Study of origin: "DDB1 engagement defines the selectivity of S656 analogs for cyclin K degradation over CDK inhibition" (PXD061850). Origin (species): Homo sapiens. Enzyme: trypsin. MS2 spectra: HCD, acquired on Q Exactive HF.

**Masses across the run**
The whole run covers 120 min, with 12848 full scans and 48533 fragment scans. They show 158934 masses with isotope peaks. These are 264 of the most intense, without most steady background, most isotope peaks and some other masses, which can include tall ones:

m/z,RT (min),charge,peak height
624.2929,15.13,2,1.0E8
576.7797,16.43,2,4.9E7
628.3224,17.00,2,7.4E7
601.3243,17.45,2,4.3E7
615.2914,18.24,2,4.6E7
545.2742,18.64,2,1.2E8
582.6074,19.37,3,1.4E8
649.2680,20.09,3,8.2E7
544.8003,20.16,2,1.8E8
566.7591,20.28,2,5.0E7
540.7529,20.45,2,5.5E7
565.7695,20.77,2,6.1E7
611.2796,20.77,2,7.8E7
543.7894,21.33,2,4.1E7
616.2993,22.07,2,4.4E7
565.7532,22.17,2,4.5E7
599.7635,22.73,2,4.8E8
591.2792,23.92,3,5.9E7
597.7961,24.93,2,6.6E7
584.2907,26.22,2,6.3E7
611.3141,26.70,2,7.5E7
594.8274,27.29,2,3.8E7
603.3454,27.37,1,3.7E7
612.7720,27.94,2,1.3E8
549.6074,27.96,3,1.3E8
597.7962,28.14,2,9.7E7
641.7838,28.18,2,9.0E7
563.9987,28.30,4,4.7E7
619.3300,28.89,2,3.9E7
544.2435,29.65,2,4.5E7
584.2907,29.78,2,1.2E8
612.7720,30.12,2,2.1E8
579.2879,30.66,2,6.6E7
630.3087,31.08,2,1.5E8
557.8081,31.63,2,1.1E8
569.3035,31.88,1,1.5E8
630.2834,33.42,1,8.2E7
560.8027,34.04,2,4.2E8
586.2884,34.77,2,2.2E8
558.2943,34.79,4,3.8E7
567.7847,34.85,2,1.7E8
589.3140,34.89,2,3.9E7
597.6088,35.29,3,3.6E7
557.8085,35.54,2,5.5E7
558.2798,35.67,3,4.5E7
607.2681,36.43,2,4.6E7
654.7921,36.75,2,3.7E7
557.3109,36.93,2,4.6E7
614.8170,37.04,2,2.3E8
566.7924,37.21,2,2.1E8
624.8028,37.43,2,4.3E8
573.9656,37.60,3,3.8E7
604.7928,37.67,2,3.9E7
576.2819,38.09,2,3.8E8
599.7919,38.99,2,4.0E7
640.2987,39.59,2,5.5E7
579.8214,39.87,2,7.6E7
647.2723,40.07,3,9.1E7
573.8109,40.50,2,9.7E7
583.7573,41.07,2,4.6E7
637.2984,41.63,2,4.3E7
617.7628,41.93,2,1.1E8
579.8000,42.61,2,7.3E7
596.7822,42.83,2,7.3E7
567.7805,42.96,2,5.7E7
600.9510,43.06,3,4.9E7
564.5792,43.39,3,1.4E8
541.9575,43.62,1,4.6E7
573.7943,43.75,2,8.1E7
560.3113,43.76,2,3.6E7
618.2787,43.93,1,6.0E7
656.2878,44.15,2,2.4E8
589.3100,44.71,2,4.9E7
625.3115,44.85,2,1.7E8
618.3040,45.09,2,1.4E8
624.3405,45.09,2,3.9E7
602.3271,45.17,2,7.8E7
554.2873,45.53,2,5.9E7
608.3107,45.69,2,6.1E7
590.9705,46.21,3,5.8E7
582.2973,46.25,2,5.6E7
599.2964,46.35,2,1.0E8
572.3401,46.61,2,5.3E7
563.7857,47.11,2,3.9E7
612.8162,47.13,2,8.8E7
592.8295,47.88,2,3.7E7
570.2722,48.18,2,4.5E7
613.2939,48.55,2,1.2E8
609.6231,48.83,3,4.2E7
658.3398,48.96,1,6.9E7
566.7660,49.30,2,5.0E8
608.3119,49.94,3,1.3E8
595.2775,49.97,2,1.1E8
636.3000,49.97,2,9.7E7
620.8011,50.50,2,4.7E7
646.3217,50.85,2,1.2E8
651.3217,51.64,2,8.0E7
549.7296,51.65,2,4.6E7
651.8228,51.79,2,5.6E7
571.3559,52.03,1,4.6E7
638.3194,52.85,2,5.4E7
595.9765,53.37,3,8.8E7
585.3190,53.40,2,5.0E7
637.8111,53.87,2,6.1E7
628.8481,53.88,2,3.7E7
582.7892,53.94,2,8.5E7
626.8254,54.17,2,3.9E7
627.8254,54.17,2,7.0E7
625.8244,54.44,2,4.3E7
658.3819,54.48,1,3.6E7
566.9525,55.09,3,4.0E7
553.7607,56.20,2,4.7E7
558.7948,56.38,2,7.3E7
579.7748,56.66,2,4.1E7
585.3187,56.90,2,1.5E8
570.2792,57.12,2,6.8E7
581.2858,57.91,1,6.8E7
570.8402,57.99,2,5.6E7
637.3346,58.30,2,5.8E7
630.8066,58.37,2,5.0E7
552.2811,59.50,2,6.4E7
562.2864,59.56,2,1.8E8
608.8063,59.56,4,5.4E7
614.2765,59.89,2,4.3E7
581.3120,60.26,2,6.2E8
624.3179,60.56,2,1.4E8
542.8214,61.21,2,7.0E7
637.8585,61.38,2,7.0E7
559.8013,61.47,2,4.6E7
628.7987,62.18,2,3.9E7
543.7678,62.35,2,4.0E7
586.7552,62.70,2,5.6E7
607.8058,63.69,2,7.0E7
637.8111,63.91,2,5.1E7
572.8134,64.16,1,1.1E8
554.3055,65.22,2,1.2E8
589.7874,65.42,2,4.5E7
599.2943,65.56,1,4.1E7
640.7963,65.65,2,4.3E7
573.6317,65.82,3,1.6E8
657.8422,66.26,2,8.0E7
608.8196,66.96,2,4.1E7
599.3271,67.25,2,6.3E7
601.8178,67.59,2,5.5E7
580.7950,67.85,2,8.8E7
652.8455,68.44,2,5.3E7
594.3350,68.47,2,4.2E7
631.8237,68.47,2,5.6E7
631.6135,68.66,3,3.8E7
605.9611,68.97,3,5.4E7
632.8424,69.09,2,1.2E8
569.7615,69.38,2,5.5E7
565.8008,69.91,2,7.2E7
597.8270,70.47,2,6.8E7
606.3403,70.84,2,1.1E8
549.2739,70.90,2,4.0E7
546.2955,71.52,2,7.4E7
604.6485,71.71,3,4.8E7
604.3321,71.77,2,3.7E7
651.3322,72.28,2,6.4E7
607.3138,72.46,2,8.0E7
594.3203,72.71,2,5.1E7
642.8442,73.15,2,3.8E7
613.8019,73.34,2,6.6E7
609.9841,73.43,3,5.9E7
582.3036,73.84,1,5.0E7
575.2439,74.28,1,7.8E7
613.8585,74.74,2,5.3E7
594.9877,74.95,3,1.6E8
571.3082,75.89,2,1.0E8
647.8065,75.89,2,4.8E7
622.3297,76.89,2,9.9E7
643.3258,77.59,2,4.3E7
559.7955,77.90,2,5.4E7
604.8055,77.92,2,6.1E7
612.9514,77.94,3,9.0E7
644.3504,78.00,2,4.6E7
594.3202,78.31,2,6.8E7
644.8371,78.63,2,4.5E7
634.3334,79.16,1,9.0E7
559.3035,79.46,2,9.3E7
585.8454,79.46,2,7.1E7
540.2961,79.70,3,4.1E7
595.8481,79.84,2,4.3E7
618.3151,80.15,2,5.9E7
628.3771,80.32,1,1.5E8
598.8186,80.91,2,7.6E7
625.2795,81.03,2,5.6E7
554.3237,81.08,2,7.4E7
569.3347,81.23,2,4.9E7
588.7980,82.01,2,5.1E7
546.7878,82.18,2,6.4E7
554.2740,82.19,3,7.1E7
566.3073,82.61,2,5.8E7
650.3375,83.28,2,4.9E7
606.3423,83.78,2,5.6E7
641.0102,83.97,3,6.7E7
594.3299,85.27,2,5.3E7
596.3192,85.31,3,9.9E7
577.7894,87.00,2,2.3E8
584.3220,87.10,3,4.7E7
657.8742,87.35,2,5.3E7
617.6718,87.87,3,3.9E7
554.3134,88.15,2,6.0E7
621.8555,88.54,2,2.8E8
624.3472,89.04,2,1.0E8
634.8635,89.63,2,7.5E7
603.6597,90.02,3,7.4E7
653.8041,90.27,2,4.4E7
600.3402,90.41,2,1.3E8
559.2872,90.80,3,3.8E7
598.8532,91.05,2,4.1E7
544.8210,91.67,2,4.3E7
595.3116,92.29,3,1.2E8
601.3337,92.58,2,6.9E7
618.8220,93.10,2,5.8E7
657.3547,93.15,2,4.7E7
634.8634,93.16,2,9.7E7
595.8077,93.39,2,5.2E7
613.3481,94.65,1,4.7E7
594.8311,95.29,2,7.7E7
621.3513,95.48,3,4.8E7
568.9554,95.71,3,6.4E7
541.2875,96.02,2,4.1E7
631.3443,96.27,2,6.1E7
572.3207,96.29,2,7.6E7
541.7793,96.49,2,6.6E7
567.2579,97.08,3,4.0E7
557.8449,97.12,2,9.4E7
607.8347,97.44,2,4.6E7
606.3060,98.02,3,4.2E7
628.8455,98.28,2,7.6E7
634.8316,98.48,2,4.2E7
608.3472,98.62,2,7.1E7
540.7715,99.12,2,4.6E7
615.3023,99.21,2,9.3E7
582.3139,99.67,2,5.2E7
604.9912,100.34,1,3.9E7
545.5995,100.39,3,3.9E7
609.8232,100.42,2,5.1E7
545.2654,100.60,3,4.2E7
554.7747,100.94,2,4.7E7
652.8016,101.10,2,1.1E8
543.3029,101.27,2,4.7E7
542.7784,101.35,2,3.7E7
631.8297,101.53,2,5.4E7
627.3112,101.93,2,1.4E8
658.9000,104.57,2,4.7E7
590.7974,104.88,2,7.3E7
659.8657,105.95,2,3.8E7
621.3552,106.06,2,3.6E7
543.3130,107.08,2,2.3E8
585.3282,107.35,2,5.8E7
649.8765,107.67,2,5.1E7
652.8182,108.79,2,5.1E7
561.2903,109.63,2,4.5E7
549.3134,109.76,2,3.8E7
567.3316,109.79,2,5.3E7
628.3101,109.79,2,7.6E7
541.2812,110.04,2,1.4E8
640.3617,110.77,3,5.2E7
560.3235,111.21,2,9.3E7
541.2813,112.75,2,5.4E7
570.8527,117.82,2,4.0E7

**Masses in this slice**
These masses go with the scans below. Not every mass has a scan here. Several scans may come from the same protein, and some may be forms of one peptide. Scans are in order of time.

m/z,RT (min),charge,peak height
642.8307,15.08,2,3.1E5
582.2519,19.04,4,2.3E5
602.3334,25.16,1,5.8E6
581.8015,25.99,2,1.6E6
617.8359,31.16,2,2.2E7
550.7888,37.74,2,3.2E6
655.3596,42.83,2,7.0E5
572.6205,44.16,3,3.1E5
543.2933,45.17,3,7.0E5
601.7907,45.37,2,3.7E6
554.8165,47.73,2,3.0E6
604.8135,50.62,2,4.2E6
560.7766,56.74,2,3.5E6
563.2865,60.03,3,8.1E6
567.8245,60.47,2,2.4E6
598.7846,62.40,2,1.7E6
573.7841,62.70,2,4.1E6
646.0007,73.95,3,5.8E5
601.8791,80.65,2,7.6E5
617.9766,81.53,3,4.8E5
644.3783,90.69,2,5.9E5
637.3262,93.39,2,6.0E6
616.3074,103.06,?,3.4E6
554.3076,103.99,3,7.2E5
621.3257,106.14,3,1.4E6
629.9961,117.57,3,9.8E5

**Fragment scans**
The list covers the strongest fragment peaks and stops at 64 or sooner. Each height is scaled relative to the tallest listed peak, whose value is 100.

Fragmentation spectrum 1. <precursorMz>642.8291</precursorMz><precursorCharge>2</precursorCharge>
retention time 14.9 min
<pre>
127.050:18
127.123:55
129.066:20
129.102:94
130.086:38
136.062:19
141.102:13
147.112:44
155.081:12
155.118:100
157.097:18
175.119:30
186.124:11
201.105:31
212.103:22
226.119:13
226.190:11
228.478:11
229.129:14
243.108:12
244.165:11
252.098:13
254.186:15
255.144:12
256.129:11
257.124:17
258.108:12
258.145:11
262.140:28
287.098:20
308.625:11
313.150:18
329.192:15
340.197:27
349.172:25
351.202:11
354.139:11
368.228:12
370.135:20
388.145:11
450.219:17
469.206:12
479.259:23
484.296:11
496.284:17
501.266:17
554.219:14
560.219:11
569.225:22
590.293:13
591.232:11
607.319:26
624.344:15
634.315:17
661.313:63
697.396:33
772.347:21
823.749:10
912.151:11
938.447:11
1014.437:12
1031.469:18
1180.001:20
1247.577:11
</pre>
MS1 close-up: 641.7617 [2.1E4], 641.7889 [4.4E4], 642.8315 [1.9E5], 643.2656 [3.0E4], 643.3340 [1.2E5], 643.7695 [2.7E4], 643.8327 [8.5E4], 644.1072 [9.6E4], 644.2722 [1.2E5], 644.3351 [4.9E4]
Explained peaks:
* 147.112 = y1 +K
* 262.140 = y2 +D
* 349.172 = y3 +S
* 450.219 = y4 +T
* 661.313 = y6 +PN
* 1031.469 = y9 +NQQ
* 155.118 = b1 +[+26.0157]-K
* 254.186 = b2 +V
* 368.228 = b3 +N
* 496.284 = b4 +Q
* 624.344 = b5 +Q
* 129.102 = y1-H2O
* 130.086 = y1-NH3
* 772.347 = y7-NH3
* 1014.437 = y9-NH3
* 351.202 = b3-NH3
* 479.259 = b4-NH3
* 607.319 = b5-NH3
* 127.123 = a1
* 226.190 = a2
* 634.315 = precursor-NH3++
* 212.103 = int PN
* 226.119 = int QP
* 229.129 = int QQ-CO
* 243.108 = int NQ
* 257.124 = int QQ
* 313.150 = int PNT
Sequence: [+26.0157]-KVNQQPNTSDK
Est. probability: 0.90
Lower-ranked matches: none
Source protein: Ubiquitin carboxyl-terminal hydrolase 14 (USP14, P54578)

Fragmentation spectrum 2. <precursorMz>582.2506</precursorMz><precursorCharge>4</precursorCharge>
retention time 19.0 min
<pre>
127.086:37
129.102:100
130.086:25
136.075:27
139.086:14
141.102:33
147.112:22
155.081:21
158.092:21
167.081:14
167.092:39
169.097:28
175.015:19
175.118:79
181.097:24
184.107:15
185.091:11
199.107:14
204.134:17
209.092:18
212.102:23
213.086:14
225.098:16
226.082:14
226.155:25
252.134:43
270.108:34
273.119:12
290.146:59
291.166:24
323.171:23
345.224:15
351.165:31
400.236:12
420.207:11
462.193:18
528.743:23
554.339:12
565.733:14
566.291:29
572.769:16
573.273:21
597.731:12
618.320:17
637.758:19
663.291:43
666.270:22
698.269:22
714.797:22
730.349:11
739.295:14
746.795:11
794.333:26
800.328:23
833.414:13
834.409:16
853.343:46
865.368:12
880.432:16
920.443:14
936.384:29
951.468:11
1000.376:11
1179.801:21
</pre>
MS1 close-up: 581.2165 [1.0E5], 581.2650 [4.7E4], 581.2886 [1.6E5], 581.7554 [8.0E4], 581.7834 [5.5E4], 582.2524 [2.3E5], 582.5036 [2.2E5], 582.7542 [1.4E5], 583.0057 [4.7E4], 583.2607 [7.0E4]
Explained peaks:
* 175.118 = y1 +R
* 290.146 = y2 +D
* 462.193 = y4 +GD
* 739.295 = y6 +NY
* 853.343 = y8 +GG
* 1000.376 = y9 +M[+15.9949]
* 597.731 = y10++ +H[+57.0215]
* 698.269 = y13++ +GGS
* 746.795 = y14++ +P
* 169.097 = b2 +AP
* 566.291 = b6
* 834.409 = b10
* 158.092 = y1-NH3
* 273.119 = y2-NH3
* 936.384 = y9-CH4SO
* 565.733 = y10-CH4SO++
* 666.270 = y13-CH4SO++
* 714.797 = y14-CH4SO++
* 323.171 = b7-H2O++
* 141.102 = a2
* 212.102 = int GPG
* 270.108 = int PDG
* 136.075 = Imm-Y
Sequence: APKPDGPGGGPGGSH[+57.0215]M[+15.9949]GGNYGDDR
Est. probability: 0.40
Lower-ranked matches: none
Source protein: RNA-binding protein FUS (FUS, P35637), if the peptide is right

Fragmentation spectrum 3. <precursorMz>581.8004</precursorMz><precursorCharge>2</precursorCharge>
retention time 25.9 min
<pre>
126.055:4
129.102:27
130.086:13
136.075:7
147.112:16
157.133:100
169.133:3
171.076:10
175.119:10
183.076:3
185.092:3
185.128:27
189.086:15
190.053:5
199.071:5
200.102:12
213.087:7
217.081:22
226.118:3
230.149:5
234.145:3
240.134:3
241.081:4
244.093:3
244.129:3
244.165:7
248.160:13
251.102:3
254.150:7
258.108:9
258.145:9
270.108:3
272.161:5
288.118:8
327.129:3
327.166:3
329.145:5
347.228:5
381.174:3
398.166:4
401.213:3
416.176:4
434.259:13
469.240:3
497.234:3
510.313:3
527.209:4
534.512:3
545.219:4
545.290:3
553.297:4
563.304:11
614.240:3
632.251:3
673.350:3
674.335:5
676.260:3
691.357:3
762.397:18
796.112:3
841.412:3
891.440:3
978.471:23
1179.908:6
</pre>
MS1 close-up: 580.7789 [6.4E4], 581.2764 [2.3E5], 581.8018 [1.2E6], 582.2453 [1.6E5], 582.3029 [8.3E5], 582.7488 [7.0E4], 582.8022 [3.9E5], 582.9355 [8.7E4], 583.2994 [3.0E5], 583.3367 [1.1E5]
Explained peaks:
* 147.112 = y1 +K
* 248.160 = y2 +T
* 347.228 = y3 +V
* 434.259 = y4 +S
* 563.304 = y5 +E
* 691.357 = y6 +Q
* 762.397 = y7 +A
* 891.440 = y8 +E
* 978.471 = y9 +S
* 185.128 = b2 +AI
* 272.161 = b3 +S
* 129.102 = y1-H2O
* 130.086 = y1-NH3
* 230.149 = y2-H2O
* 545.290 = y5-H2O
* 673.350 = y6-H2O
* 674.335 = y6-NH3
* 254.150 = b3-H2O
* 157.133 = a2
* 244.165 = a3
* 189.086 = int SE-CO
* 199.071 = int SE-H2O
* 200.102 = int AQ
* 217.081 = int SE
* 258.108 = int QE
* 270.108 = int SEA-H2O
* 288.118 = int SEA
* 329.145 = int EAQ
* 416.176 = int SEAQ
Sequence: AISEAQESVTK
Est. probability: 0.99
Lower-ranked matches: none
Source protein: Zinc finger CCCH domain-containing protein 14 (ZC3H14, Q6PJT7)

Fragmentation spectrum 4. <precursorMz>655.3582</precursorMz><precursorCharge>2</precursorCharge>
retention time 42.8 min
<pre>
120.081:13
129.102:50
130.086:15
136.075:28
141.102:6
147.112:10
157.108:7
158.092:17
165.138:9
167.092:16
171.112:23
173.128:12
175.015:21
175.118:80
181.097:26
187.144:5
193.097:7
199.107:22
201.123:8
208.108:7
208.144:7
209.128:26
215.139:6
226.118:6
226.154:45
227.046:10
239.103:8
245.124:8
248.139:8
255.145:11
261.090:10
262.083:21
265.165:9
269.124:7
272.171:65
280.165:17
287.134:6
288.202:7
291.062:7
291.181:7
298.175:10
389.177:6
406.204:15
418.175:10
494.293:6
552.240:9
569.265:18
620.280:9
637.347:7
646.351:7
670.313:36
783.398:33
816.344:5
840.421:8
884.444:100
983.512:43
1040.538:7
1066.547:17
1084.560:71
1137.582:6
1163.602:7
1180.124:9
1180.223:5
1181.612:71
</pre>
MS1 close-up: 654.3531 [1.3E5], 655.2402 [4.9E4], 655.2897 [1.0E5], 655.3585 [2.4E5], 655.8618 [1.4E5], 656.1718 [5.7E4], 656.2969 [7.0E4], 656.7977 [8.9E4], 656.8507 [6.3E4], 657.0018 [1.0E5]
Explained peaks:
* 175.118 = y1 +R
* 406.204 = y4 +GSS
* 569.265 = y5 +Y
* 670.313 = y6 +T
* 783.398 = y7 +L
* 884.444 = y8 +T
* 983.512 = y9 +V
* 1084.560 = y10 +T
* 1181.612 = y11 +P
* 226.154 = b2 +KP
* 157.108 = y1-H2O
* 158.092 = y1-NH3
* 245.124 = y2-NH3
* 389.177 = y4-NH3
* 552.240 = y5-NH3
* 1066.547 = y10-H2O
* 1163.602 = y11-H2O
* 208.144 = b2-H2O
* 209.128 = b2-NH3
* 646.351 = precursor-H2O++
* 171.112 = int PT-CO
* 173.128 = int TV-CO
* 181.097 = int PT-H2O
* 187.144 = int TL-CO
* 199.107 = int PT
* 201.123 = int TV
* 215.139 = int TL
* 280.165 = int PTV-H2O
* 298.175 = int PTV
* 136.075 = Imm-Y
Sequence: KPTVTLTYGSSR
Est. probability: 0.99
Lower-ranked matches: none
Source protein: Zinc finger CCCH domain-containing protein 14 (ZC3H14, Q6PJT7)

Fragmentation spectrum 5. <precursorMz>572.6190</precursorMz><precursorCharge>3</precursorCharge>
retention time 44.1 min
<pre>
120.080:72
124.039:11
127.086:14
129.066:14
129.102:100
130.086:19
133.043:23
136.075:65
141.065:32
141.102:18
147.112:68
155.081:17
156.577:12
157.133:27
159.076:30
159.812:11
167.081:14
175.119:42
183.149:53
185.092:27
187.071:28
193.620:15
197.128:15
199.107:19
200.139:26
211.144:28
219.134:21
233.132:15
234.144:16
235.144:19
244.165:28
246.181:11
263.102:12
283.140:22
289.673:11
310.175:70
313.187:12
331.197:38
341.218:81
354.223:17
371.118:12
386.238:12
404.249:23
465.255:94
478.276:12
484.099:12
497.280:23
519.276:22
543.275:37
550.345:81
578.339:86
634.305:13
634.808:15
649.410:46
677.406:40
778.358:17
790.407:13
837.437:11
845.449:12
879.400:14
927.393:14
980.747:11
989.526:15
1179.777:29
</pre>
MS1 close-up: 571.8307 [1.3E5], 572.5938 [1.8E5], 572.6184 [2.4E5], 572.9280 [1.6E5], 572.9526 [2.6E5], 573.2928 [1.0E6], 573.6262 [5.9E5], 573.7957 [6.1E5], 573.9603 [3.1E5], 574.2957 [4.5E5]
Explained peaks:
* 147.112 = y1 +K
* 246.181 = y2 +V
* 404.249 = y4 +GT
* 519.276 = y5 +D
* 634.305 = y6 +D
* 778.358 = y8 +GS
* 879.400 = y9 +T
* 465.255 = b4
* 233.132 = b4++
* 578.339 = b5 +L
* 289.673 = b5++
* 677.406 = b6 +V
* 837.437 = b7 +C[+57.0215]
* 129.102 = y1-H2O
* 130.086 = y1-NH3
* 386.238 = y4-H2O
* 193.620 = y4-H2O++
* 550.345 = a5
* 649.410 = a6
* 283.140 = int GPQ
* 341.218 = int QLV
* 133.043 = Imm-C(cam)
Sequence: [+26.0157]-RGPQLVC[+57.0215]TGSDDGTVK
Est. probability: 0.85
Lower-ranked matches: none
Source protein: U5 small nuclear ribonucleoprotein 40 kDa protein (SNRNP40, Q96DI7)

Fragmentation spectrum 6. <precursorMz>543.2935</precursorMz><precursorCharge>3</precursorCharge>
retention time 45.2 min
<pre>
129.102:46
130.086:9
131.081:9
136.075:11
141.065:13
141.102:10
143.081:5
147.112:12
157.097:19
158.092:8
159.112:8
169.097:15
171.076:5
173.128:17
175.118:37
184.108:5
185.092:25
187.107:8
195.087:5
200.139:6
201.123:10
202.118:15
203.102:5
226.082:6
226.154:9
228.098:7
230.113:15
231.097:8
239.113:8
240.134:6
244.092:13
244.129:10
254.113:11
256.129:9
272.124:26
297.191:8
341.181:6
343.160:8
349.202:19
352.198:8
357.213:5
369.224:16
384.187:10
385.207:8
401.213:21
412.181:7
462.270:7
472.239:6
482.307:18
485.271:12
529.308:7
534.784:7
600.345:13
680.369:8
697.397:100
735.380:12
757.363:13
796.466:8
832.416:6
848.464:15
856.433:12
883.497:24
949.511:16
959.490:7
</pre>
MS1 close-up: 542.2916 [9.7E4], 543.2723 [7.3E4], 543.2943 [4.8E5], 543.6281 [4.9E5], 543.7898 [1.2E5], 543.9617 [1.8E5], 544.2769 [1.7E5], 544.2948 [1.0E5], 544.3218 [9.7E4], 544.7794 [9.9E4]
Explained peaks:
* 175.118 = y1 +R
* 401.213 = y3 +PE
* 529.308 = y4 +K
* 600.345 = y5 +A
* 697.397 = y6 +P
* 349.202 = y6++
* 796.466 = y7 +V
* 883.497 = y8 +S
* 185.092 = b2 +[+26.0157]-TG
* 272.124 = b3 +S
* 385.207 = b4 +I
* 472.239 = b5 +S
* 158.092 = y1-NH3
* 384.187 = y3-NH3
* 680.369 = y6-NH3
* 254.113 = b3-H2O
* 157.097 = a2
* 244.129 = a3
* 357.213 = a4
* 141.102 = int PA-CO
* 159.112 = int SV-CO
* 169.097 = int PA
* 173.128 = int SI-CO
* 187.107 = int SV
* 200.139 = int AK
* 201.123 = int SI
* 226.154 = int KP
* 297.191 = int PAK
Sequence: [+26.0157]-TGSISSSVSVPAKPER
Est. probability: 0.85
Lower-ranked matches: none
Source protein: Zinc finger CCCH domain-containing protein 14 (ZC3H14, Q6PJT7)

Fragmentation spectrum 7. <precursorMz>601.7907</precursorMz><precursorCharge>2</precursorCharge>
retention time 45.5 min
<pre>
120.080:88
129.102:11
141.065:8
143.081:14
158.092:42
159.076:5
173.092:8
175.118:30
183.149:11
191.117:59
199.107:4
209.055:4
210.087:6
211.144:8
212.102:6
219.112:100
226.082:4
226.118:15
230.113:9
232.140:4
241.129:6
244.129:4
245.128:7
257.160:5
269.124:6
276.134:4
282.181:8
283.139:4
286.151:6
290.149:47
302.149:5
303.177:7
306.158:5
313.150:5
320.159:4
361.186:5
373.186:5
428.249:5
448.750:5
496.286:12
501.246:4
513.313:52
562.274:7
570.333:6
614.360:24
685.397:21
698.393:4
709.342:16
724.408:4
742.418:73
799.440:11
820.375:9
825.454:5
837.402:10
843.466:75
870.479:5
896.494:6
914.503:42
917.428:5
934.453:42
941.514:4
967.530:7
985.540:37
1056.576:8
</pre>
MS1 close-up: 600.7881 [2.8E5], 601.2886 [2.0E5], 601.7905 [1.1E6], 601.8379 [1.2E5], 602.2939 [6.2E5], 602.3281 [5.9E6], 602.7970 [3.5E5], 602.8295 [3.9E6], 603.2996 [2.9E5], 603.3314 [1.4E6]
Explained peaks:
* 175.118 = y1 +R
* 306.158 = y2 +M
* 562.274 = y4 +QQ
* 709.342 = y5 +F
* 837.402 = y6 +Q
* 934.453 = y7 +P
* 141.065 = b1 +[+26.0157]-N
* 269.124 = b2 +Q
* 158.092 = y1-NH3
* 820.375 = y6-NH3
* 917.428 = y7-NH3
* 241.129 = a2
* 373.186 = int PQF
* 501.246 = int QPQF
* 120.080 = Imm-F
Sequence: [+26.0157]-NQPQFQQMR
Est. probability: 0.85
Lower-ranked matches: none
Source protein: UV excision repair protein RAD23 homolog B (RAD23B, P54727)

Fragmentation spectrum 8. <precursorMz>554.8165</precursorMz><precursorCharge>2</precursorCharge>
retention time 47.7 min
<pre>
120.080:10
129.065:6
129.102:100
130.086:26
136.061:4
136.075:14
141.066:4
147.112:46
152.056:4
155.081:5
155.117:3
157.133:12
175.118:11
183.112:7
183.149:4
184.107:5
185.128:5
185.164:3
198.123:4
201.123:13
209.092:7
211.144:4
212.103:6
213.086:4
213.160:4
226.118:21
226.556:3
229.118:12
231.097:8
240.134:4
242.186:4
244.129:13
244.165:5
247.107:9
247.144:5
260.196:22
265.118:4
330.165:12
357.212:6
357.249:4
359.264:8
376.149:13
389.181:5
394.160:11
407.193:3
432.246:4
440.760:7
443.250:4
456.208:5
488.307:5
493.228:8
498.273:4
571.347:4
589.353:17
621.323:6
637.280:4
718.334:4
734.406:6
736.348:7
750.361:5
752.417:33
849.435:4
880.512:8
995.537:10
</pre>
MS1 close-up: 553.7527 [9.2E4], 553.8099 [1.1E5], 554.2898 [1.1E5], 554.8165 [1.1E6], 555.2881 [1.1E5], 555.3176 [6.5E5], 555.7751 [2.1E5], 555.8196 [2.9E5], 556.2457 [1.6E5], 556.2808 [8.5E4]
Explained peaks:
* 147.112 = y1 +K
* 260.196 = y2 +L
* 359.264 = y3 +V
* 488.307 = y4 +E
* 589.353 = y5 +T
* 752.417 = y6 +Y
* 880.512 = y7 +K
* 440.760 = y7++
* 995.537 = y8 +D
* 498.273 = y8++
* 229.118 = b2 +ID
* 357.212 = b3 +K
* 621.323 = b5 +YT
* 750.361 = b6 +E
* 849.435 = b7 +V
* 129.102 = y1-H2O
* 130.086 = y1-NH3
* 242.186 = y2-H2O
* 571.347 = y5-H2O
* 734.406 = y6-H2O
* 432.246 = y7-NH3++
* 201.123 = a2
* 185.164 = int VL-CO
* 213.086 = int TE-H2O
* 213.160 = int VL
* 231.097 = int TE
* 244.129 = int DK
* 247.107 = int YT-H2O
* 265.118 = int YT
* 330.165 = int TEV
* 376.149 = int YTE-H2O
* 394.160 = int YTE
* 407.193 = int DKY
* 443.250 = int TEVL
* 493.228 = int YTEV
* 136.075 = Imm-Y
Sequence: IDKYTEVLK
Est. probability: 0.99
Lower-ranked matches: none
Source protein: Large ribosomal subunit protein uL13 (RPL13A, P40429)

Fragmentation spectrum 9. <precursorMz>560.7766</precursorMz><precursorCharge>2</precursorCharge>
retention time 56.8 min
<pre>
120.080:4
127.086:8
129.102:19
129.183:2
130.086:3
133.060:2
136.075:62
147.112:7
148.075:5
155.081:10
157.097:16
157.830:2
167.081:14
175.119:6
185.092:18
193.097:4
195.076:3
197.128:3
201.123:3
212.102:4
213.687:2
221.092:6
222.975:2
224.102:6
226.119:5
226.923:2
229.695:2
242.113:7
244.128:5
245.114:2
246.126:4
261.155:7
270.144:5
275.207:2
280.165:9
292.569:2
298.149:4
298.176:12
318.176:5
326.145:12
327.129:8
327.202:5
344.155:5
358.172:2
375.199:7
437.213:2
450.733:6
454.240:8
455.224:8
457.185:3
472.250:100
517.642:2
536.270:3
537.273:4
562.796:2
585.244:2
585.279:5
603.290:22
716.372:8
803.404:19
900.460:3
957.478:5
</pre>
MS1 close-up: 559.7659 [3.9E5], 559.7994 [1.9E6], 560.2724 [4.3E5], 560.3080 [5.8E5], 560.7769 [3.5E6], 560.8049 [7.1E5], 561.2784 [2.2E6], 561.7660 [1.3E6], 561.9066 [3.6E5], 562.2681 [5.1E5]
Explained peaks:
* 147.112 = y1 +K
* 261.155 = y2 +N
* 318.176 = y3 +G
* 375.199 = y4 +G
* 472.250 = y5 +P
* 603.290 = y6 +M
* 716.372 = y7 +L
* 803.404 = y8 +S
* 900.460 = y9 +P
* 450.733 = y9++
* 957.478 = y10 +G
* 221.092 = b2 +YG
* 129.102 = y1-H2O
* 130.086 = y1-NH3
* 244.128 = y2-NH3
* 358.172 = y4-NH3
* 455.224 = y5-NH3
* 193.097 = a2
* 127.086 = int GP-CO
* 155.081 = int GP
* 157.097 = int PS-CO
* 167.081 = int PS-H2O
* 185.092 = int PS
* 201.123 = int SL
* 212.102 = int PGG
* 224.102 = int GPS-H2O
* 242.113 = int GPS
* 280.165 = int PSL-H2O
* 298.176 = int PSL
* 326.145 = int PGGN
* 136.075 = Imm-Y
Sequence: YGPSLMPGGNK
Est. probability: 0.99
Lower-ranked matches: none
Source protein: 6-phosphogluconate dehydrogenase, decarboxylating (PGD, P52209)

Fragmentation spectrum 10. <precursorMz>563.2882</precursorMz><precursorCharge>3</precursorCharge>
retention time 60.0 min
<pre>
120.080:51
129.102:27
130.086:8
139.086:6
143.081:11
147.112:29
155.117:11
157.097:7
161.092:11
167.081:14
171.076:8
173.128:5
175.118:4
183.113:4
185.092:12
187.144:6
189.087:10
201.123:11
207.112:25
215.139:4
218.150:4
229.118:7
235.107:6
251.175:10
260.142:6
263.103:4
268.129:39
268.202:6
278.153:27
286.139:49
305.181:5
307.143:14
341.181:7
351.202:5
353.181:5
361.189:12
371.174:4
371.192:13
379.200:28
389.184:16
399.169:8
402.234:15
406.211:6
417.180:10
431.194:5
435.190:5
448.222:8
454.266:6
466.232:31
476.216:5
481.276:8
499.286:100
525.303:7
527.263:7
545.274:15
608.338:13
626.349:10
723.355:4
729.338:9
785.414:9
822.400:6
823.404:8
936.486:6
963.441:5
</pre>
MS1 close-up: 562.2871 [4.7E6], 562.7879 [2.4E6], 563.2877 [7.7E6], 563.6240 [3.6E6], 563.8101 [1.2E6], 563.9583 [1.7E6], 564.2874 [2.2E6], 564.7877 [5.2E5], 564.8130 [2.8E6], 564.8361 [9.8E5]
Explained peaks:
* 147.112 = y1 +K
* 218.150 = y2 +A
* 305.181 = y3 +S
* 402.234 = y4 +P
* 499.286 = y5 +P
* 729.338 = y7 +DD
* 963.441 = y9 +SF
* 268.202 = b2 +[+26.0157]-LK
* 454.266 = b4 +GE
* 525.303 = b5 +A
* 626.349 = b6 +T
* 129.102 = y1-H2O
* 130.086 = y1-NH3
* 201.123 = y2-NH3
* 481.276 = y5-H2O
* 251.175 = b2-NH3
* 608.338 = b6-H2O
* 353.181 = int PPSA
* 120.080 = Imm-F
Sequence: [+26.0157]-LKGEATVSFDDPPSAK
Est. probability: 0.85
Lower-ranked matches: none
Source protein: RNA-binding protein FUS (FUS, P35637)

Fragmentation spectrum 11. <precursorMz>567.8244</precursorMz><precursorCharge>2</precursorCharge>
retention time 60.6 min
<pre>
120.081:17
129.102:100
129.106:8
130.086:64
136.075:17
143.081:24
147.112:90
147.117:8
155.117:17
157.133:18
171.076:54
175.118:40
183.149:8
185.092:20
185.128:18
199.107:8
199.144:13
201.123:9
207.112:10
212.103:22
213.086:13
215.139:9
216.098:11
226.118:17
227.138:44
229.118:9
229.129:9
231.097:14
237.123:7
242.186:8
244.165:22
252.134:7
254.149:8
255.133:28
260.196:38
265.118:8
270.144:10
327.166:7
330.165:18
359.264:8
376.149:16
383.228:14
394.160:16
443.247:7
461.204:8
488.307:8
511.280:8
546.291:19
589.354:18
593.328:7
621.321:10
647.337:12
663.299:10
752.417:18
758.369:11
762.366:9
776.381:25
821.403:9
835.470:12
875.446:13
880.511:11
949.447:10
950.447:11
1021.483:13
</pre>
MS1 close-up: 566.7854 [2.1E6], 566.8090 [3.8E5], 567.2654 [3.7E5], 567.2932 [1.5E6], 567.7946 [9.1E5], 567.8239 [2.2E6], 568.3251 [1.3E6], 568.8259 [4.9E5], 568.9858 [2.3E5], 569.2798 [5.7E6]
Compared with scan 8, this peptide measures about 26.02 Da heavier. Recurring here: scan 8's y1, y2, y3, y4, y5, y6 and y7. Moved by the same mass: that scan's b2 to 255.133, b3 to 383.228, b5 to 647.337, b6 to 776.381, b7 to 875.446.
Explained peaks:
* 147.112 = y1 +K
* 260.196 = y2 +L
* 359.264 = y3 +V
* 488.307 = y4 +E
* 589.354 = y5 +T
* 752.417 = y6 +Y
* 880.511 = y7 +K
* 255.133 = b2 +[+26.0157]-ID
* 383.228 = b3 +K
* 546.291 = b4 +Y
* 647.337 = b5 +T
* 776.381 = b6 +E
* 875.446 = b7 +V
* 129.102 = y1-H2O
* 130.086 = y1-NH3
* 242.186 = y2-H2O
* 237.123 = b2-H2O
* 758.369 = b6-H2O
* 227.138 = a2
* 330.165 = int TEV
* 376.149 = int YTE-H2O
* 394.160 = int YTE
* 443.247 = int TEVL
* 136.075 = Imm-Y
Sequence: [+26.0157]-IDKYTEVLK
Est. probability: 0.80
Lower-ranked matches: none
Source protein: Large ribosomal subunit protein uL13 (RPL13A, P40429), if the peptide is right

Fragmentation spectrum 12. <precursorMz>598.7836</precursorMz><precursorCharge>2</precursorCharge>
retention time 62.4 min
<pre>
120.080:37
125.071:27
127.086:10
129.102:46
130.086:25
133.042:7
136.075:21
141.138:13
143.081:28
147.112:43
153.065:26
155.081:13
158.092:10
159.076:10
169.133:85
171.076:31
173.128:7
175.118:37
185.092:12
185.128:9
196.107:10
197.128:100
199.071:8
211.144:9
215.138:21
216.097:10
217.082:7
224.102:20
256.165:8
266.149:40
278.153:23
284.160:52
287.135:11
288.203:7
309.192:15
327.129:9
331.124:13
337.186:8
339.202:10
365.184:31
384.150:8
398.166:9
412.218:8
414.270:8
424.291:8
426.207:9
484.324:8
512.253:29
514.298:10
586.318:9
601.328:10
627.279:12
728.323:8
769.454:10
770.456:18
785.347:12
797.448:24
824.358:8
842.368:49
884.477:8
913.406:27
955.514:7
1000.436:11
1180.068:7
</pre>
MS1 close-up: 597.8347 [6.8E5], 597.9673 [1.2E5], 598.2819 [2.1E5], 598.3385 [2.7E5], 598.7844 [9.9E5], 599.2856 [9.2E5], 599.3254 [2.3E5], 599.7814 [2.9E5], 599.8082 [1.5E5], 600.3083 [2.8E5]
Explained peaks:
* 147.112 = y1 +K
* 278.153 = y2 +M
* 365.184 = y3 +S
* 512.253 = y4 +F
* 627.279 = y5 +D
* 728.323 = y6 +T
* 785.347 = y7 +G
* 842.368 = y8 +G
* 913.406 = y9 +A
* 1000.436 = y10 +S
* 197.128 = b2 +[+26.0157]-LG
* 284.160 = b3 +S
* 412.218 = b5 +AG
* 129.102 = y1-H2O
* 130.086 = y1-NH3
* 824.358 = y8-H2O
* 266.149 = b3-H2O
* 337.186 = b4-H2O
* 169.133 = a2
* 256.165 = a3
* 159.076 = int SA
* 199.071 = int TD-H2O
* 216.097 = int GSA
* 217.082 = int TD
* 287.135 = int AGGT
* 331.124 = int GGTD
* 120.080 = Imm-F
Sequence: [+26.0157]-LGSAGGTDFSMK
Est. probability: 0.90
Lower-ranked matches: none
Source protein: Protein unc-45 homolog A (UNC45A, Q9H3U1)

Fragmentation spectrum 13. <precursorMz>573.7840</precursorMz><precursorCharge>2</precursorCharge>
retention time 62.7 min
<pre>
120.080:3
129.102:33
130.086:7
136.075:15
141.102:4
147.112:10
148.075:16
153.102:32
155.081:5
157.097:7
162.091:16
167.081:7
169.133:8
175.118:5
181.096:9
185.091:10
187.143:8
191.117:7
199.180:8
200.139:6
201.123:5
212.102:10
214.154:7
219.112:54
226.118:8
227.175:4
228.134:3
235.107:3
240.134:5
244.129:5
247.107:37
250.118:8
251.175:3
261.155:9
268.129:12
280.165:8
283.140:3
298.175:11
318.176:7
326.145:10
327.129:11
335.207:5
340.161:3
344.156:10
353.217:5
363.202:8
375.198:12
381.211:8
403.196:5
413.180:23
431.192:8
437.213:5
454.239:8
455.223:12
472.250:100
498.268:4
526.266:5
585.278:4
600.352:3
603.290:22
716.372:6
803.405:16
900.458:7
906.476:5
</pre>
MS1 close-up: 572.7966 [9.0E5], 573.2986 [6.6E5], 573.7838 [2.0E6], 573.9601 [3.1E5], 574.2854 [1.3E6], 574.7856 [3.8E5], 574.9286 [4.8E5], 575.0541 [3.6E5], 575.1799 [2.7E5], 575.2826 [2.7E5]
Against scan 9, the neutral mass is about 26.01 Da heavier. The peaks in common include scan 9's y2, y3, y4, y5, y6, y7, y8 and y9. Moved by the same mass: that scan's b2 to 247.107.
Explained peaks:
* 147.112 = y1 +K
* 261.155 = y2 +N
* 318.176 = y3 +G
* 375.198 = y4 +G
* 472.250 = y5 +P
* 603.290 = y6 +M
* 716.372 = y7 +L
* 803.405 = y8 +S
* 900.458 = y9 +P
* 247.107 = b2 +[+26.0157]-YG
* 344.156 = b3 +P
* 431.192 = b4 +S
* 129.102 = y1-H2O
* 130.086 = y1-NH3
* 244.129 = y2-NH3
* 455.223 = y5-NH3
* 326.145 = b3-H2O
* 413.180 = b4-H2O
* 526.266 = b5-H2O
* 162.091 = a1
* 219.112 = a2
* 403.196 = a4
* 155.081 = int GP
* 157.097 = int PS-CO
* 167.081 = int PS-H2O
* 185.091 = int PS
* 201.123 = int SL
* 212.102 = int PGG
* 280.165 = int PSL-H2O
* 298.175 = int PSL
* 136.075 = Imm-Y
Sequence: [+26.0157]-YGPSLMPGGNK
Est. probability: 0.90
Lower-ranked matches: none
Source protein: 6-phosphogluconate dehydrogenase, decarboxylating (PGD, P52209)

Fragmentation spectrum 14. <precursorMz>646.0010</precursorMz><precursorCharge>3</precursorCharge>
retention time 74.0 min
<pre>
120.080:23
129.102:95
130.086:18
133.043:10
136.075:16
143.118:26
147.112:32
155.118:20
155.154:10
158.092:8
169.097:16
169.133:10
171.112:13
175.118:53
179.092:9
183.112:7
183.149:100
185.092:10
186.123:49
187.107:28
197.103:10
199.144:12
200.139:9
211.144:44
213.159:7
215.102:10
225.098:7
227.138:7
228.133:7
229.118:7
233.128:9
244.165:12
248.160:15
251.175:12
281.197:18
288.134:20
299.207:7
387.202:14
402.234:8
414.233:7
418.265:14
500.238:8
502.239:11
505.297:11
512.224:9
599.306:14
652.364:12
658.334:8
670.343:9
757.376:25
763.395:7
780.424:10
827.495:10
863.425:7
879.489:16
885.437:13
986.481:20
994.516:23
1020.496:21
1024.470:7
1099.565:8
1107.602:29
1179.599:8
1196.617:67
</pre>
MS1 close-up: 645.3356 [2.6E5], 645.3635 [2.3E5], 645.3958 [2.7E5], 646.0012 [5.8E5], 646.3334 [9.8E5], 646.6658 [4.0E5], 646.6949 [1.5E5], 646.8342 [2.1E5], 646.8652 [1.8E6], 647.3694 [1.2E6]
Explained peaks:
* 175.118 = y1 +R
* 500.238 = y4 +MGH
* 599.306 = y5 +V
* 670.343 = y6 +A
* 757.376 = y7 +S
* 885.437 = y8 +Q
* 986.481 = y9 +T
* 1099.565 = y10 +L
* 1196.617 = y11 +P
* 863.425 = y16++
* 211.144 = b2 +[+26.0157]-LA
* 158.092 = y1-NH3
* 658.334 = y12-H2O++
* 183.149 = a2
* 120.080 = Imm-F
Sequence: [+26.0157]-LATGFSHPLTQSAVMGHR
Est. probability: 0.85
Lower-ranked matches: none
Source protein: Cytochrome b-245 chaperone 1 (CYBC1, Q9BQA9)

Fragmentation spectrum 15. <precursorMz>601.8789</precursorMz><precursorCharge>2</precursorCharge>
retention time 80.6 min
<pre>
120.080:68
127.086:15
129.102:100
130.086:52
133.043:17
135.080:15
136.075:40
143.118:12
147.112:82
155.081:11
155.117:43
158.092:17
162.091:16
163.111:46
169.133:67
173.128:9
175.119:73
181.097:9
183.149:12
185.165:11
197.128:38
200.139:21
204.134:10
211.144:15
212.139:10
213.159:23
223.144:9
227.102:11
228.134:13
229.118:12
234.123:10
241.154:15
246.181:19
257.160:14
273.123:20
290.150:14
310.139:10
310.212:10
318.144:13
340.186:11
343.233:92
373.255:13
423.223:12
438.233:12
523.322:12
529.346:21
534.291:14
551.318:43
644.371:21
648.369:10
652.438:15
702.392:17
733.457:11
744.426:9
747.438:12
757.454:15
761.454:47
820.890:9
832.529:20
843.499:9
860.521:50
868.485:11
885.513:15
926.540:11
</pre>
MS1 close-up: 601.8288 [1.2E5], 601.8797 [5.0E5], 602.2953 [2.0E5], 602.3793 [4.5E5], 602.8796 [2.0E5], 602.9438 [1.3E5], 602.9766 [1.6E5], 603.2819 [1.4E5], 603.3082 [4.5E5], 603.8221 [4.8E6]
Explained peaks:
* 147.112 = y1 +K
* 246.181 = y2 +V
* 343.233 = y3 +P
* 652.438 = y6 +PLV
* 155.117 = b1 +[+26.0157]-K
* 212.139 = b2 +G
* 438.233 = b4 +PE
* 551.318 = b5 +L
* 648.369 = b6 +P
* 761.454 = b7 +L
* 860.521 = b8 +V
* 129.102 = y1-H2O
* 130.086 = y1-NH3
* 534.291 = b5-NH3
* 744.426 = b7-NH3
* 843.499 = b8-NH3
* 523.322 = a5
* 733.457 = a7
* 832.529 = a8
* 310.212 = int PLV
* 340.186 = int PEL
Sequence: [+26.0157]-KGPELPLVPVK
Est. probability: 0.55
Lower-ranked matches: none
Source protein: U5 small nuclear ribonucleoprotein 40 kDa protein (SNRNP40, Q96DI7), if the peptide is right

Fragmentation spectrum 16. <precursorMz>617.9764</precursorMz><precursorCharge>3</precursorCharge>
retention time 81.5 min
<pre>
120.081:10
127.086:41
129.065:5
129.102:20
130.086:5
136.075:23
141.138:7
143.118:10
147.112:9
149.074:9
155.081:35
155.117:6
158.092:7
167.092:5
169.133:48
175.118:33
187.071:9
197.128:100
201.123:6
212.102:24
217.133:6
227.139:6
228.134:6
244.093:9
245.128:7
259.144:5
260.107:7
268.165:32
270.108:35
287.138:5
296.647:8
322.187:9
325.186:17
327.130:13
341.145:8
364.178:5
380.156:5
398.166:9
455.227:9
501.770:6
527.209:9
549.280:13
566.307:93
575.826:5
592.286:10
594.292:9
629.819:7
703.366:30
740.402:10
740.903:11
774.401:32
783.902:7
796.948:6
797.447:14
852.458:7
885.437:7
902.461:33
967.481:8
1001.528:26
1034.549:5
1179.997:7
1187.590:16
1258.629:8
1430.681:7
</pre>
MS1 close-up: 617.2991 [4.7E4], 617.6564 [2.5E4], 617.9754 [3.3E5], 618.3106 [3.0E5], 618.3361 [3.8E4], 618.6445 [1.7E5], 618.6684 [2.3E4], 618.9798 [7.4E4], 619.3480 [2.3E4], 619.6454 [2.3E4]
Explained peaks:
* 175.118 = y1 +R
* 322.187 = y2 +F
* 566.307 = y4 +PF
* 703.366 = y5 +H
* 774.401 = y6 +A
* 902.461 = y7 +Q
* 1001.528 = y8 +V
* 1187.590 = y10 +GE
* 1258.629 = y11 +A
* 629.819 = y11++
* 1430.681 = y13 +GD
* 197.128 = b2 +[+26.0157]-LG
* 268.165 = b3 +A
* 325.186 = b4 +G
* 594.292 = b7 +PGD
* 158.092 = y1-NH3
* 549.280 = y4-NH3
* 885.437 = y7-NH3
* 169.133 = a2
* 127.086 = int GP-CO
* 129.065 = int GA
* 155.081 = int GP
* 187.071 = int DA
* 212.102 = int GPG
* 217.133 = int PF-CO
* 228.134 = int VQ
* 244.093 = int GDA
* 245.128 = int PF
* 270.108 = int PGD
* 327.130 = int GPGD
* 341.145 = int PGDA
* 398.166 = int PGDAG
* 527.209 = int PGDAGE
* 120.081 = Imm-F
Sequence: [+26.0157]-LGAGPGDAGEVQAHPFFR
Est. probability: 0.90
Lower-ranked matches: none
Source protein: Ribosomal protein S6 kinase beta-1 (RPS6KB1, P23443)

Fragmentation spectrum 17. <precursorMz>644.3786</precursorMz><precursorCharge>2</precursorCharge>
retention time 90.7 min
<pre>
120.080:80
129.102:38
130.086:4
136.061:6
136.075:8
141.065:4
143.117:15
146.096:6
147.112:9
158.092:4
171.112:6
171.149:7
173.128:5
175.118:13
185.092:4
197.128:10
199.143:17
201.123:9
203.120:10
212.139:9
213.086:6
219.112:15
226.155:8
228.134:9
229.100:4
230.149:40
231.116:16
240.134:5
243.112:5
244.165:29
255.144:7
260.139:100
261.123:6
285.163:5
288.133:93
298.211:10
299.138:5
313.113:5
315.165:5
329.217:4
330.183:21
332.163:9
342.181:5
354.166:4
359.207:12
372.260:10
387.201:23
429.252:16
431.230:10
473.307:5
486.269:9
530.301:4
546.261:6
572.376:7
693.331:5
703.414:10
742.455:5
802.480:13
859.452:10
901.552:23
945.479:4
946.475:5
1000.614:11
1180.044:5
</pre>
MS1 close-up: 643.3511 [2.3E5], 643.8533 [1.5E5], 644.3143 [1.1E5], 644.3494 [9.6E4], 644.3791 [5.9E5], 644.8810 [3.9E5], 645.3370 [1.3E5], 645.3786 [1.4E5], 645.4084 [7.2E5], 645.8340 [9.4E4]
Explained peaks:
* 147.112 = y1 +K
* 244.165 = y2 +P
* 372.260 = y3 +K
* 473.307 = y4 +T
* 572.376 = y5 +V
* 703.414 = y6 +M
* 802.480 = y7 +V
* 901.552 = y8 +V
* 1000.614 = y9 +V
* 141.065 = b1 +[+26.0157]-N
* 288.133 = b2 +F
* 387.201 = b3 +V
* 486.269 = b4 +V
* 129.102 = y1-H2O
* 130.086 = y1-NH3
* 226.155 = y2-H2O
* 260.139 = a2
* 359.207 = a3
* 171.149 = int VV-CO
* 173.128 = int VT-CO
* 199.143 = int VV
* 201.123 = int VT
* 203.120 = int VM-CO
* 212.139 = int TK-H2O
* 230.149 = int TK
* 231.116 = int VM
* 298.211 = int VVV
* 329.217 = int VTK
* 330.183 = int VVM
* 332.163 = int MVT
* 429.252 = int VVVM
* 431.230 = int VMVT
* 120.080 = Imm-F
Sequence: [+26.0157]-NFVVVMVTKPK
Est. probability: 0.85
Lower-ranked matches: none
Source protein: UV excision repair protein RAD23 homolog B (RAD23B, P54727)

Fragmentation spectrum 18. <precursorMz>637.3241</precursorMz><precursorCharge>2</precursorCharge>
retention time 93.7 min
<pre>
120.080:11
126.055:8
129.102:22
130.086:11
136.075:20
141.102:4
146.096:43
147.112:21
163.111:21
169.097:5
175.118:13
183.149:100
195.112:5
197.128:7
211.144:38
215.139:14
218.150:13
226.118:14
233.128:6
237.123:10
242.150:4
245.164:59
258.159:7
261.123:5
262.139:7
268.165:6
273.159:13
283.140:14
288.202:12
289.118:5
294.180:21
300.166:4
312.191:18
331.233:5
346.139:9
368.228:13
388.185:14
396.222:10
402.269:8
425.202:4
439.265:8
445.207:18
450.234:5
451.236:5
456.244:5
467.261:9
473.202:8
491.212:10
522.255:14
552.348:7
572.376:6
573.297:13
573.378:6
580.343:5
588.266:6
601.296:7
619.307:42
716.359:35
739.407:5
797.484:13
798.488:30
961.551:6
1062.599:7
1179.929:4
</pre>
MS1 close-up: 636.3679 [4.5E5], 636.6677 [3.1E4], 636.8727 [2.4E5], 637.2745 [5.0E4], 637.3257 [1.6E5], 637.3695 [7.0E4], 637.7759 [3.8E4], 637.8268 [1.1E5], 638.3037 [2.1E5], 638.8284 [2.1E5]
Explained peaks:
* 147.112 = y1 +K
* 262.139 = y2 +D
* 425.202 = y3 +Y
* 522.255 = y4 +P
* 619.307 = y5 +P
* 716.359 = y6 +P
* 273.159 = b2 +[+26.0157]-VF
* 388.185 = b3 +D
* 445.207 = b4 +G
* 129.102 = y1-H2O
* 130.086 = y1-NH3
* 601.296 = y5-H2O
* 245.164 = a2
* 268.165 = int GIP
* 473.202 = int PPYD
* 120.080 = Imm-F
* 136.075 = Imm-Y
Sequence: [+26.0157]-VFDGIPPPYDK
Est. probability: 0.90
Lower-ranked matches: none
Source protein: Large ribosomal subunit protein uL13 (RPL13A, P40429) (or a close relative)

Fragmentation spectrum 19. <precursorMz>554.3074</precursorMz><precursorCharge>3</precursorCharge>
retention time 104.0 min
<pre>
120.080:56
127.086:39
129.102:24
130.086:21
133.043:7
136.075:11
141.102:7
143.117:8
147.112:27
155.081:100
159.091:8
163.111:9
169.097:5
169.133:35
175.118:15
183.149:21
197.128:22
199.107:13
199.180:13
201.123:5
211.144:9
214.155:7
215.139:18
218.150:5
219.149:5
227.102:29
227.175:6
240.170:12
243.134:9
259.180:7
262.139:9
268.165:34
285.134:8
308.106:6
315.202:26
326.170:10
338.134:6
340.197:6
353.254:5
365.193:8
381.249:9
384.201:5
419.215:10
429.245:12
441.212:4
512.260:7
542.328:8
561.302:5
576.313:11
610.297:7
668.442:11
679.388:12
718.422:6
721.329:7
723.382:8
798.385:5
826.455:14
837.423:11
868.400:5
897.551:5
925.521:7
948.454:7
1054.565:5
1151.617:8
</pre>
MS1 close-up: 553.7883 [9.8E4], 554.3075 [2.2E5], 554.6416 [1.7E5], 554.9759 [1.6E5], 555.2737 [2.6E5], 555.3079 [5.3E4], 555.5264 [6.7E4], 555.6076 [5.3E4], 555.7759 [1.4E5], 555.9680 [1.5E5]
Explained peaks:
* 147.112 = y1 +K
* 218.150 = y2 +A
* 315.202 = y3 +P
* 429.245 = y4 +N
* 542.328 = y5 +L
* 679.388 = y6 +H
* 340.197 = y6++
* 826.455 = y7 +F
* 925.521 = y8 +V
* 1054.565 = y9 +E
* 1151.617 = y10 +P
* 576.313 = y10++
* 155.081 = b2 +[+26.0157]-AG
* 268.165 = b3 +L
* 381.249 = b4 +L
* 129.102 = y1-H2O
* 130.086 = y1-NH3
* 201.123 = y2-NH3
* 127.086 = a2
* 240.170 = a3
* 353.254 = a4
* 141.102 = int PA-CO
* 169.097 = int PA
* 199.107 = int EP-CO
* 199.180 = int LL-CO
* 215.139 = int LE-CO
* 227.102 = int EP
* 227.175 = int LL
* 243.134 = int LE
* 285.134 = int FH
* 326.170 = int PEV
* 365.193 = int HLN
* 384.201 = int VFH
* 512.260 = int FHLN
* 610.297 = int PEVFH
* 723.382 = int PEVFHL
* 120.080 = Imm-F
Sequence: [+26.0157]-AGLLEPEVFHLNPAK
Est. probability: 0.85
Lower-ranked matches: none
Source protein: Carnitine O-palmitoyltransferase 2, mitochondrial (CPT2, P23786)

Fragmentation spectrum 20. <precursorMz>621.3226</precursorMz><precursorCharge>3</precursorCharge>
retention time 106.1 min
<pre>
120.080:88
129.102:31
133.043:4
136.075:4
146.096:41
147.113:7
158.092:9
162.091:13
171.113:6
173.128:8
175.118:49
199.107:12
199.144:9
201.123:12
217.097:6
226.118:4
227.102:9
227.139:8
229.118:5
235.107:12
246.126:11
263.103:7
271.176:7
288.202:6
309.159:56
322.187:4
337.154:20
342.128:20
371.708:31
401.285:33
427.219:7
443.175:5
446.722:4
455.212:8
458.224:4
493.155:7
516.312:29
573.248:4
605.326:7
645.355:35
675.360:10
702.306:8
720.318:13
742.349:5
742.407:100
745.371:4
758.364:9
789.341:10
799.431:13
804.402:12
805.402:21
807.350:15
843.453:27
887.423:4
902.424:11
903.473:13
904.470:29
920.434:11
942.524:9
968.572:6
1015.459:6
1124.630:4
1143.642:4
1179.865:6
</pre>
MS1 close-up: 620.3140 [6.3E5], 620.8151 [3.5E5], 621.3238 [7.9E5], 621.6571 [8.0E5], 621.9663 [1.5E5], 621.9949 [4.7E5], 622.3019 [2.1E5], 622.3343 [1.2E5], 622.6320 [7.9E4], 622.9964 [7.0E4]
Explained peaks:
* 175.118 = y1 +R
* 288.202 = y2 +L
* 401.285 = y3 +I
* 516.312 = y4 +D
* 645.355 = y5 +E
* 742.407 = y6 +P
* 371.708 = y6++
* 843.453 = y7 +T
* 942.524 = y8 +V
* 263.103 = b2 +FD
* 493.155 = b4 +DD
* 720.318 = b6 +KV
* 807.350 = b7 +S
* 920.434 = b8 +I
* 158.092 = y1-NH3
* 271.176 = y2-NH3
* 1124.630 = y10-H2O
* 702.306 = b6-H2O
* 789.341 = b7-H2O
* 902.424 = b8-H2O
* 235.107 = a2
* 171.113 = int TP-CO
* 173.128 = int SI-CO
* 199.107 = int TP
* 201.123 = int SI
* 227.102 = int PE
* 229.118 = int DI
* 342.128 = int PED
* 427.219 = int VTPE
* 443.175 = int TPED
* 455.212 = int PEDI
* 458.224 = int DDKV
* 120.080 = Imm-F
Sequence: FDDDKVSIVTPEDILR
Est. probability: 0.99
Lower-ranked matches: none
Source protein: Ubiquitin carboxyl-terminal hydrolase 14 (USP14, P54578)

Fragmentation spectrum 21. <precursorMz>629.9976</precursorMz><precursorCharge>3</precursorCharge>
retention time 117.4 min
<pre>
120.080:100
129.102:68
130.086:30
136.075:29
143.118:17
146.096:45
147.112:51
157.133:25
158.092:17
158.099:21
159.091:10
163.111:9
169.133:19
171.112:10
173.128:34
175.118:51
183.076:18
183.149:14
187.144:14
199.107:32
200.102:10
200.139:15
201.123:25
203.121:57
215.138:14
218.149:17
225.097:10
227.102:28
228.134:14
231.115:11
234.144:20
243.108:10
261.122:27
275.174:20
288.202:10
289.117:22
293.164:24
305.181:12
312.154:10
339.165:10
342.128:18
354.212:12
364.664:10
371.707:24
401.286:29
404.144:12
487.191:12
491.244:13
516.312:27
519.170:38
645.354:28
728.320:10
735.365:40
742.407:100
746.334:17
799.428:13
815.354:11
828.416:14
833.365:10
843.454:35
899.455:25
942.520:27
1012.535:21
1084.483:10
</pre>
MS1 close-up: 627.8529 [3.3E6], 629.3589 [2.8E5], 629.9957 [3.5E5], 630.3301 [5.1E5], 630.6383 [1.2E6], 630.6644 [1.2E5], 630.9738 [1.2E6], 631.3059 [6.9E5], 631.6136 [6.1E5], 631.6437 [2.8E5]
Relative to scan 20, this peptide measures about 26.03 Da heavier. Recurring here: that scan's y2, y3, y4, y5, y6, y6++, y7 and y8. Shifted by that mass: that scan's b4 to 519.170, b6 to 746.334, b7 to 833.365.
Explained peaks:
* 175.118 = y1 +R
* 288.202 = y2 +L
* 401.286 = y3 +I
* 516.312 = y4 +D
* 645.354 = y5 +E
* 742.407 = y6 +P
* 371.707 = y6++
* 843.454 = y7 +T
* 942.520 = y8 +V
* 289.117 = b2 +[+26.0157]-FD
* 404.144 = b3 +D
* 519.170 = b4 +D
* 746.334 = b6 +KV
* 833.365 = b7 +S
* 158.092 = y1-NH3
* 728.320 = b6-H2O
* 364.664 = b6-H2O++
* 815.354 = b7-H2O
* 146.096 = a1
* 261.122 = a2
* 171.112 = int TP-CO
* 173.128 = int SI-CO
* 199.107 = int TP
* 201.123 = int SI
* 227.102 = int PE
* 342.128 = int PED
* 120.080 = Imm-F
Sequence: [+26.0157]-FDDDKVSIVTPEDILR
Est. probability: 0.90
Lower-ranked matches: none
Source protein: Ubiquitin carboxyl-terminal hydrolase 14 (USP14, P54578)

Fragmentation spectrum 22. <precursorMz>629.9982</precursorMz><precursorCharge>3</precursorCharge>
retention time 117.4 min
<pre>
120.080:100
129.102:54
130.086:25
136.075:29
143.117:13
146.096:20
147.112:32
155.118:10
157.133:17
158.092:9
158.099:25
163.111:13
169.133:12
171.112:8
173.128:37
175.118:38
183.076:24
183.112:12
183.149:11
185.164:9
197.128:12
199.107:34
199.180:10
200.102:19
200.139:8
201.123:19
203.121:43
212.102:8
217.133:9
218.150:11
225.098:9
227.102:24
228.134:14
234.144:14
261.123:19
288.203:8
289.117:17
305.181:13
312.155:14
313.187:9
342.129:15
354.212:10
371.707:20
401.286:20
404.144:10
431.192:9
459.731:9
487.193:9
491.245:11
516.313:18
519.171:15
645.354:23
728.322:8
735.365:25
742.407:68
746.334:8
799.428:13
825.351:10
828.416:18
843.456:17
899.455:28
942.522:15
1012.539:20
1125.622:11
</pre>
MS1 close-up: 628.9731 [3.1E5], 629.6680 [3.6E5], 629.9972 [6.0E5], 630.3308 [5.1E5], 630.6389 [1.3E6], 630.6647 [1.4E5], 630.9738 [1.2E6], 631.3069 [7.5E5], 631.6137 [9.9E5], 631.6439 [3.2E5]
Same precursor as scan 21 and at about the same time. Shared peaks include that scan's y2, y3, y4, y5, y6, y6++, y7 and y8.
Explained peaks:
* 175.118 = y1 +R
* 288.203 = y2 +L
* 401.286 = y3 +I
* 516.313 = y4 +D
* 645.354 = y5 +E
* 742.407 = y6 +P
* 371.707 = y6++
* 843.456 = y7 +T
* 942.522 = y8 +V
* 289.117 = b2 +[+26.0157]-FD
* 404.144 = b3 +D
* 519.171 = b4 +D
* 746.334 = b6 +KV
* 158.092 = y1-NH3
* 1125.622 = y10-NH3
* 728.322 = b6-H2O
* 146.096 = a1
* 261.123 = a2
* 342.129 = int PED
* 120.080 = Imm-F
Sequence: [+26.0157]-FDDDKVSIVTPEDILR
Est. probability: 0.90
Lower-ranked matches: none
Source protein: Ubiquitin carboxyl-terminal hydrolase 14 (USP14, P54578)

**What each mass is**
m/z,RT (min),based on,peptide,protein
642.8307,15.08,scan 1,[+26.0157]-KVNQQPNTSDK,USP14
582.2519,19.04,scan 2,APKPDGPGGGPGGSH[+57.0215]M[+15.9949]GGNYGDDR (only a guess),"FUS, if the peptide is right"
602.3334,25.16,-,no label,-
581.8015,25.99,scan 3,AISEAQESVTK,ZC3H14
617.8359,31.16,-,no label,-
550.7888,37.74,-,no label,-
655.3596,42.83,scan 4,KPTVTLTYGSSR,ZC3H14
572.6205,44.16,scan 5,[+26.0157]-RGPQLVC[+57.0215]TGSDDGTVK,SNRNP40
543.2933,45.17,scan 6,[+26.0157]-TGSISSSVSVPAKPER,ZC3H14
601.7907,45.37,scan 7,[+26.0157]-NQPQFQQMR,RAD23B
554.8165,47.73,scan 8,IDKYTEVLK,RPL13A
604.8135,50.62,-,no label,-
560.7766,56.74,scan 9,YGPSLMPGGNK,PGD
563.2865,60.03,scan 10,[+26.0157]-LKGEATVSFDDPPSAK,FUS
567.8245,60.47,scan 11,[+26.0157]-IDKYTEVLK (uncertain),"RPL13A, if the peptide is right"
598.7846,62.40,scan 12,[+26.0157]-LGSAGGTDFSMK,UNC45A
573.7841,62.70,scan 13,[+26.0157]-YGPSLMPGGNK,PGD
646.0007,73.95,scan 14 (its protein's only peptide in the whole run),[+26.0157]-LATGFSHPLTQSAVMGHR,CYBC1 (rests on one peptide)
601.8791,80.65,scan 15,[+26.0157]-KGPELPLVPVK (uncertain),"SNRNP40, if the peptide is right"
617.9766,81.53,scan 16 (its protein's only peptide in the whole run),[+26.0157]-LGAGPGDAGEVQAHPFFR,RPS6KB1 (rests on one peptide)
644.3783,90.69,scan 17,[+26.0157]-NFVVVMVTKPK,RAD23B
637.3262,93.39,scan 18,[+26.0157]-VFDGIPPPYDK,RPL13A (or a close relative)
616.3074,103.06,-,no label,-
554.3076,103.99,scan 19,[+26.0157]-AGLLEPEVFHLNPAK,CPT2
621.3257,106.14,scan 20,FDDDKVSIVTPEDILR,USP14
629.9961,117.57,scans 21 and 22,[+26.0157]-FDDDKVSIVTPEDILR,USP14

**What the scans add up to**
- Scans 1, 20, 21 and 22: 2 peptides of Ubiquitin carboxyl-terminal hydrolase 14 (USP14, P54578). These scans cover residues 381-391 and 450-465 of its 494 residues.
- Scans 3, 4 and 6: 3 peptides of Zinc finger CCCH domain-containing protein 14 (ZC3H14, Q6PJT7). These scans cover residues 198-209, 325-340 and 358-368 of its 736 residues.
- Scans 7 and 17: 2 peptides of UV excision repair protein RAD23 homolog B (RAD23B, P54727). These scans cover residues 68-78 and 281-289 of its 409 residues.
- Scans 8 and 18: 2 peptides of Large ribosomal subunit protein uL13 (RPL13A, P40429). These scans cover residues 104-114 and 189-197 of its 203 residues. 1 of the peptides could also come from a close relative. Scan 11 may belong here too.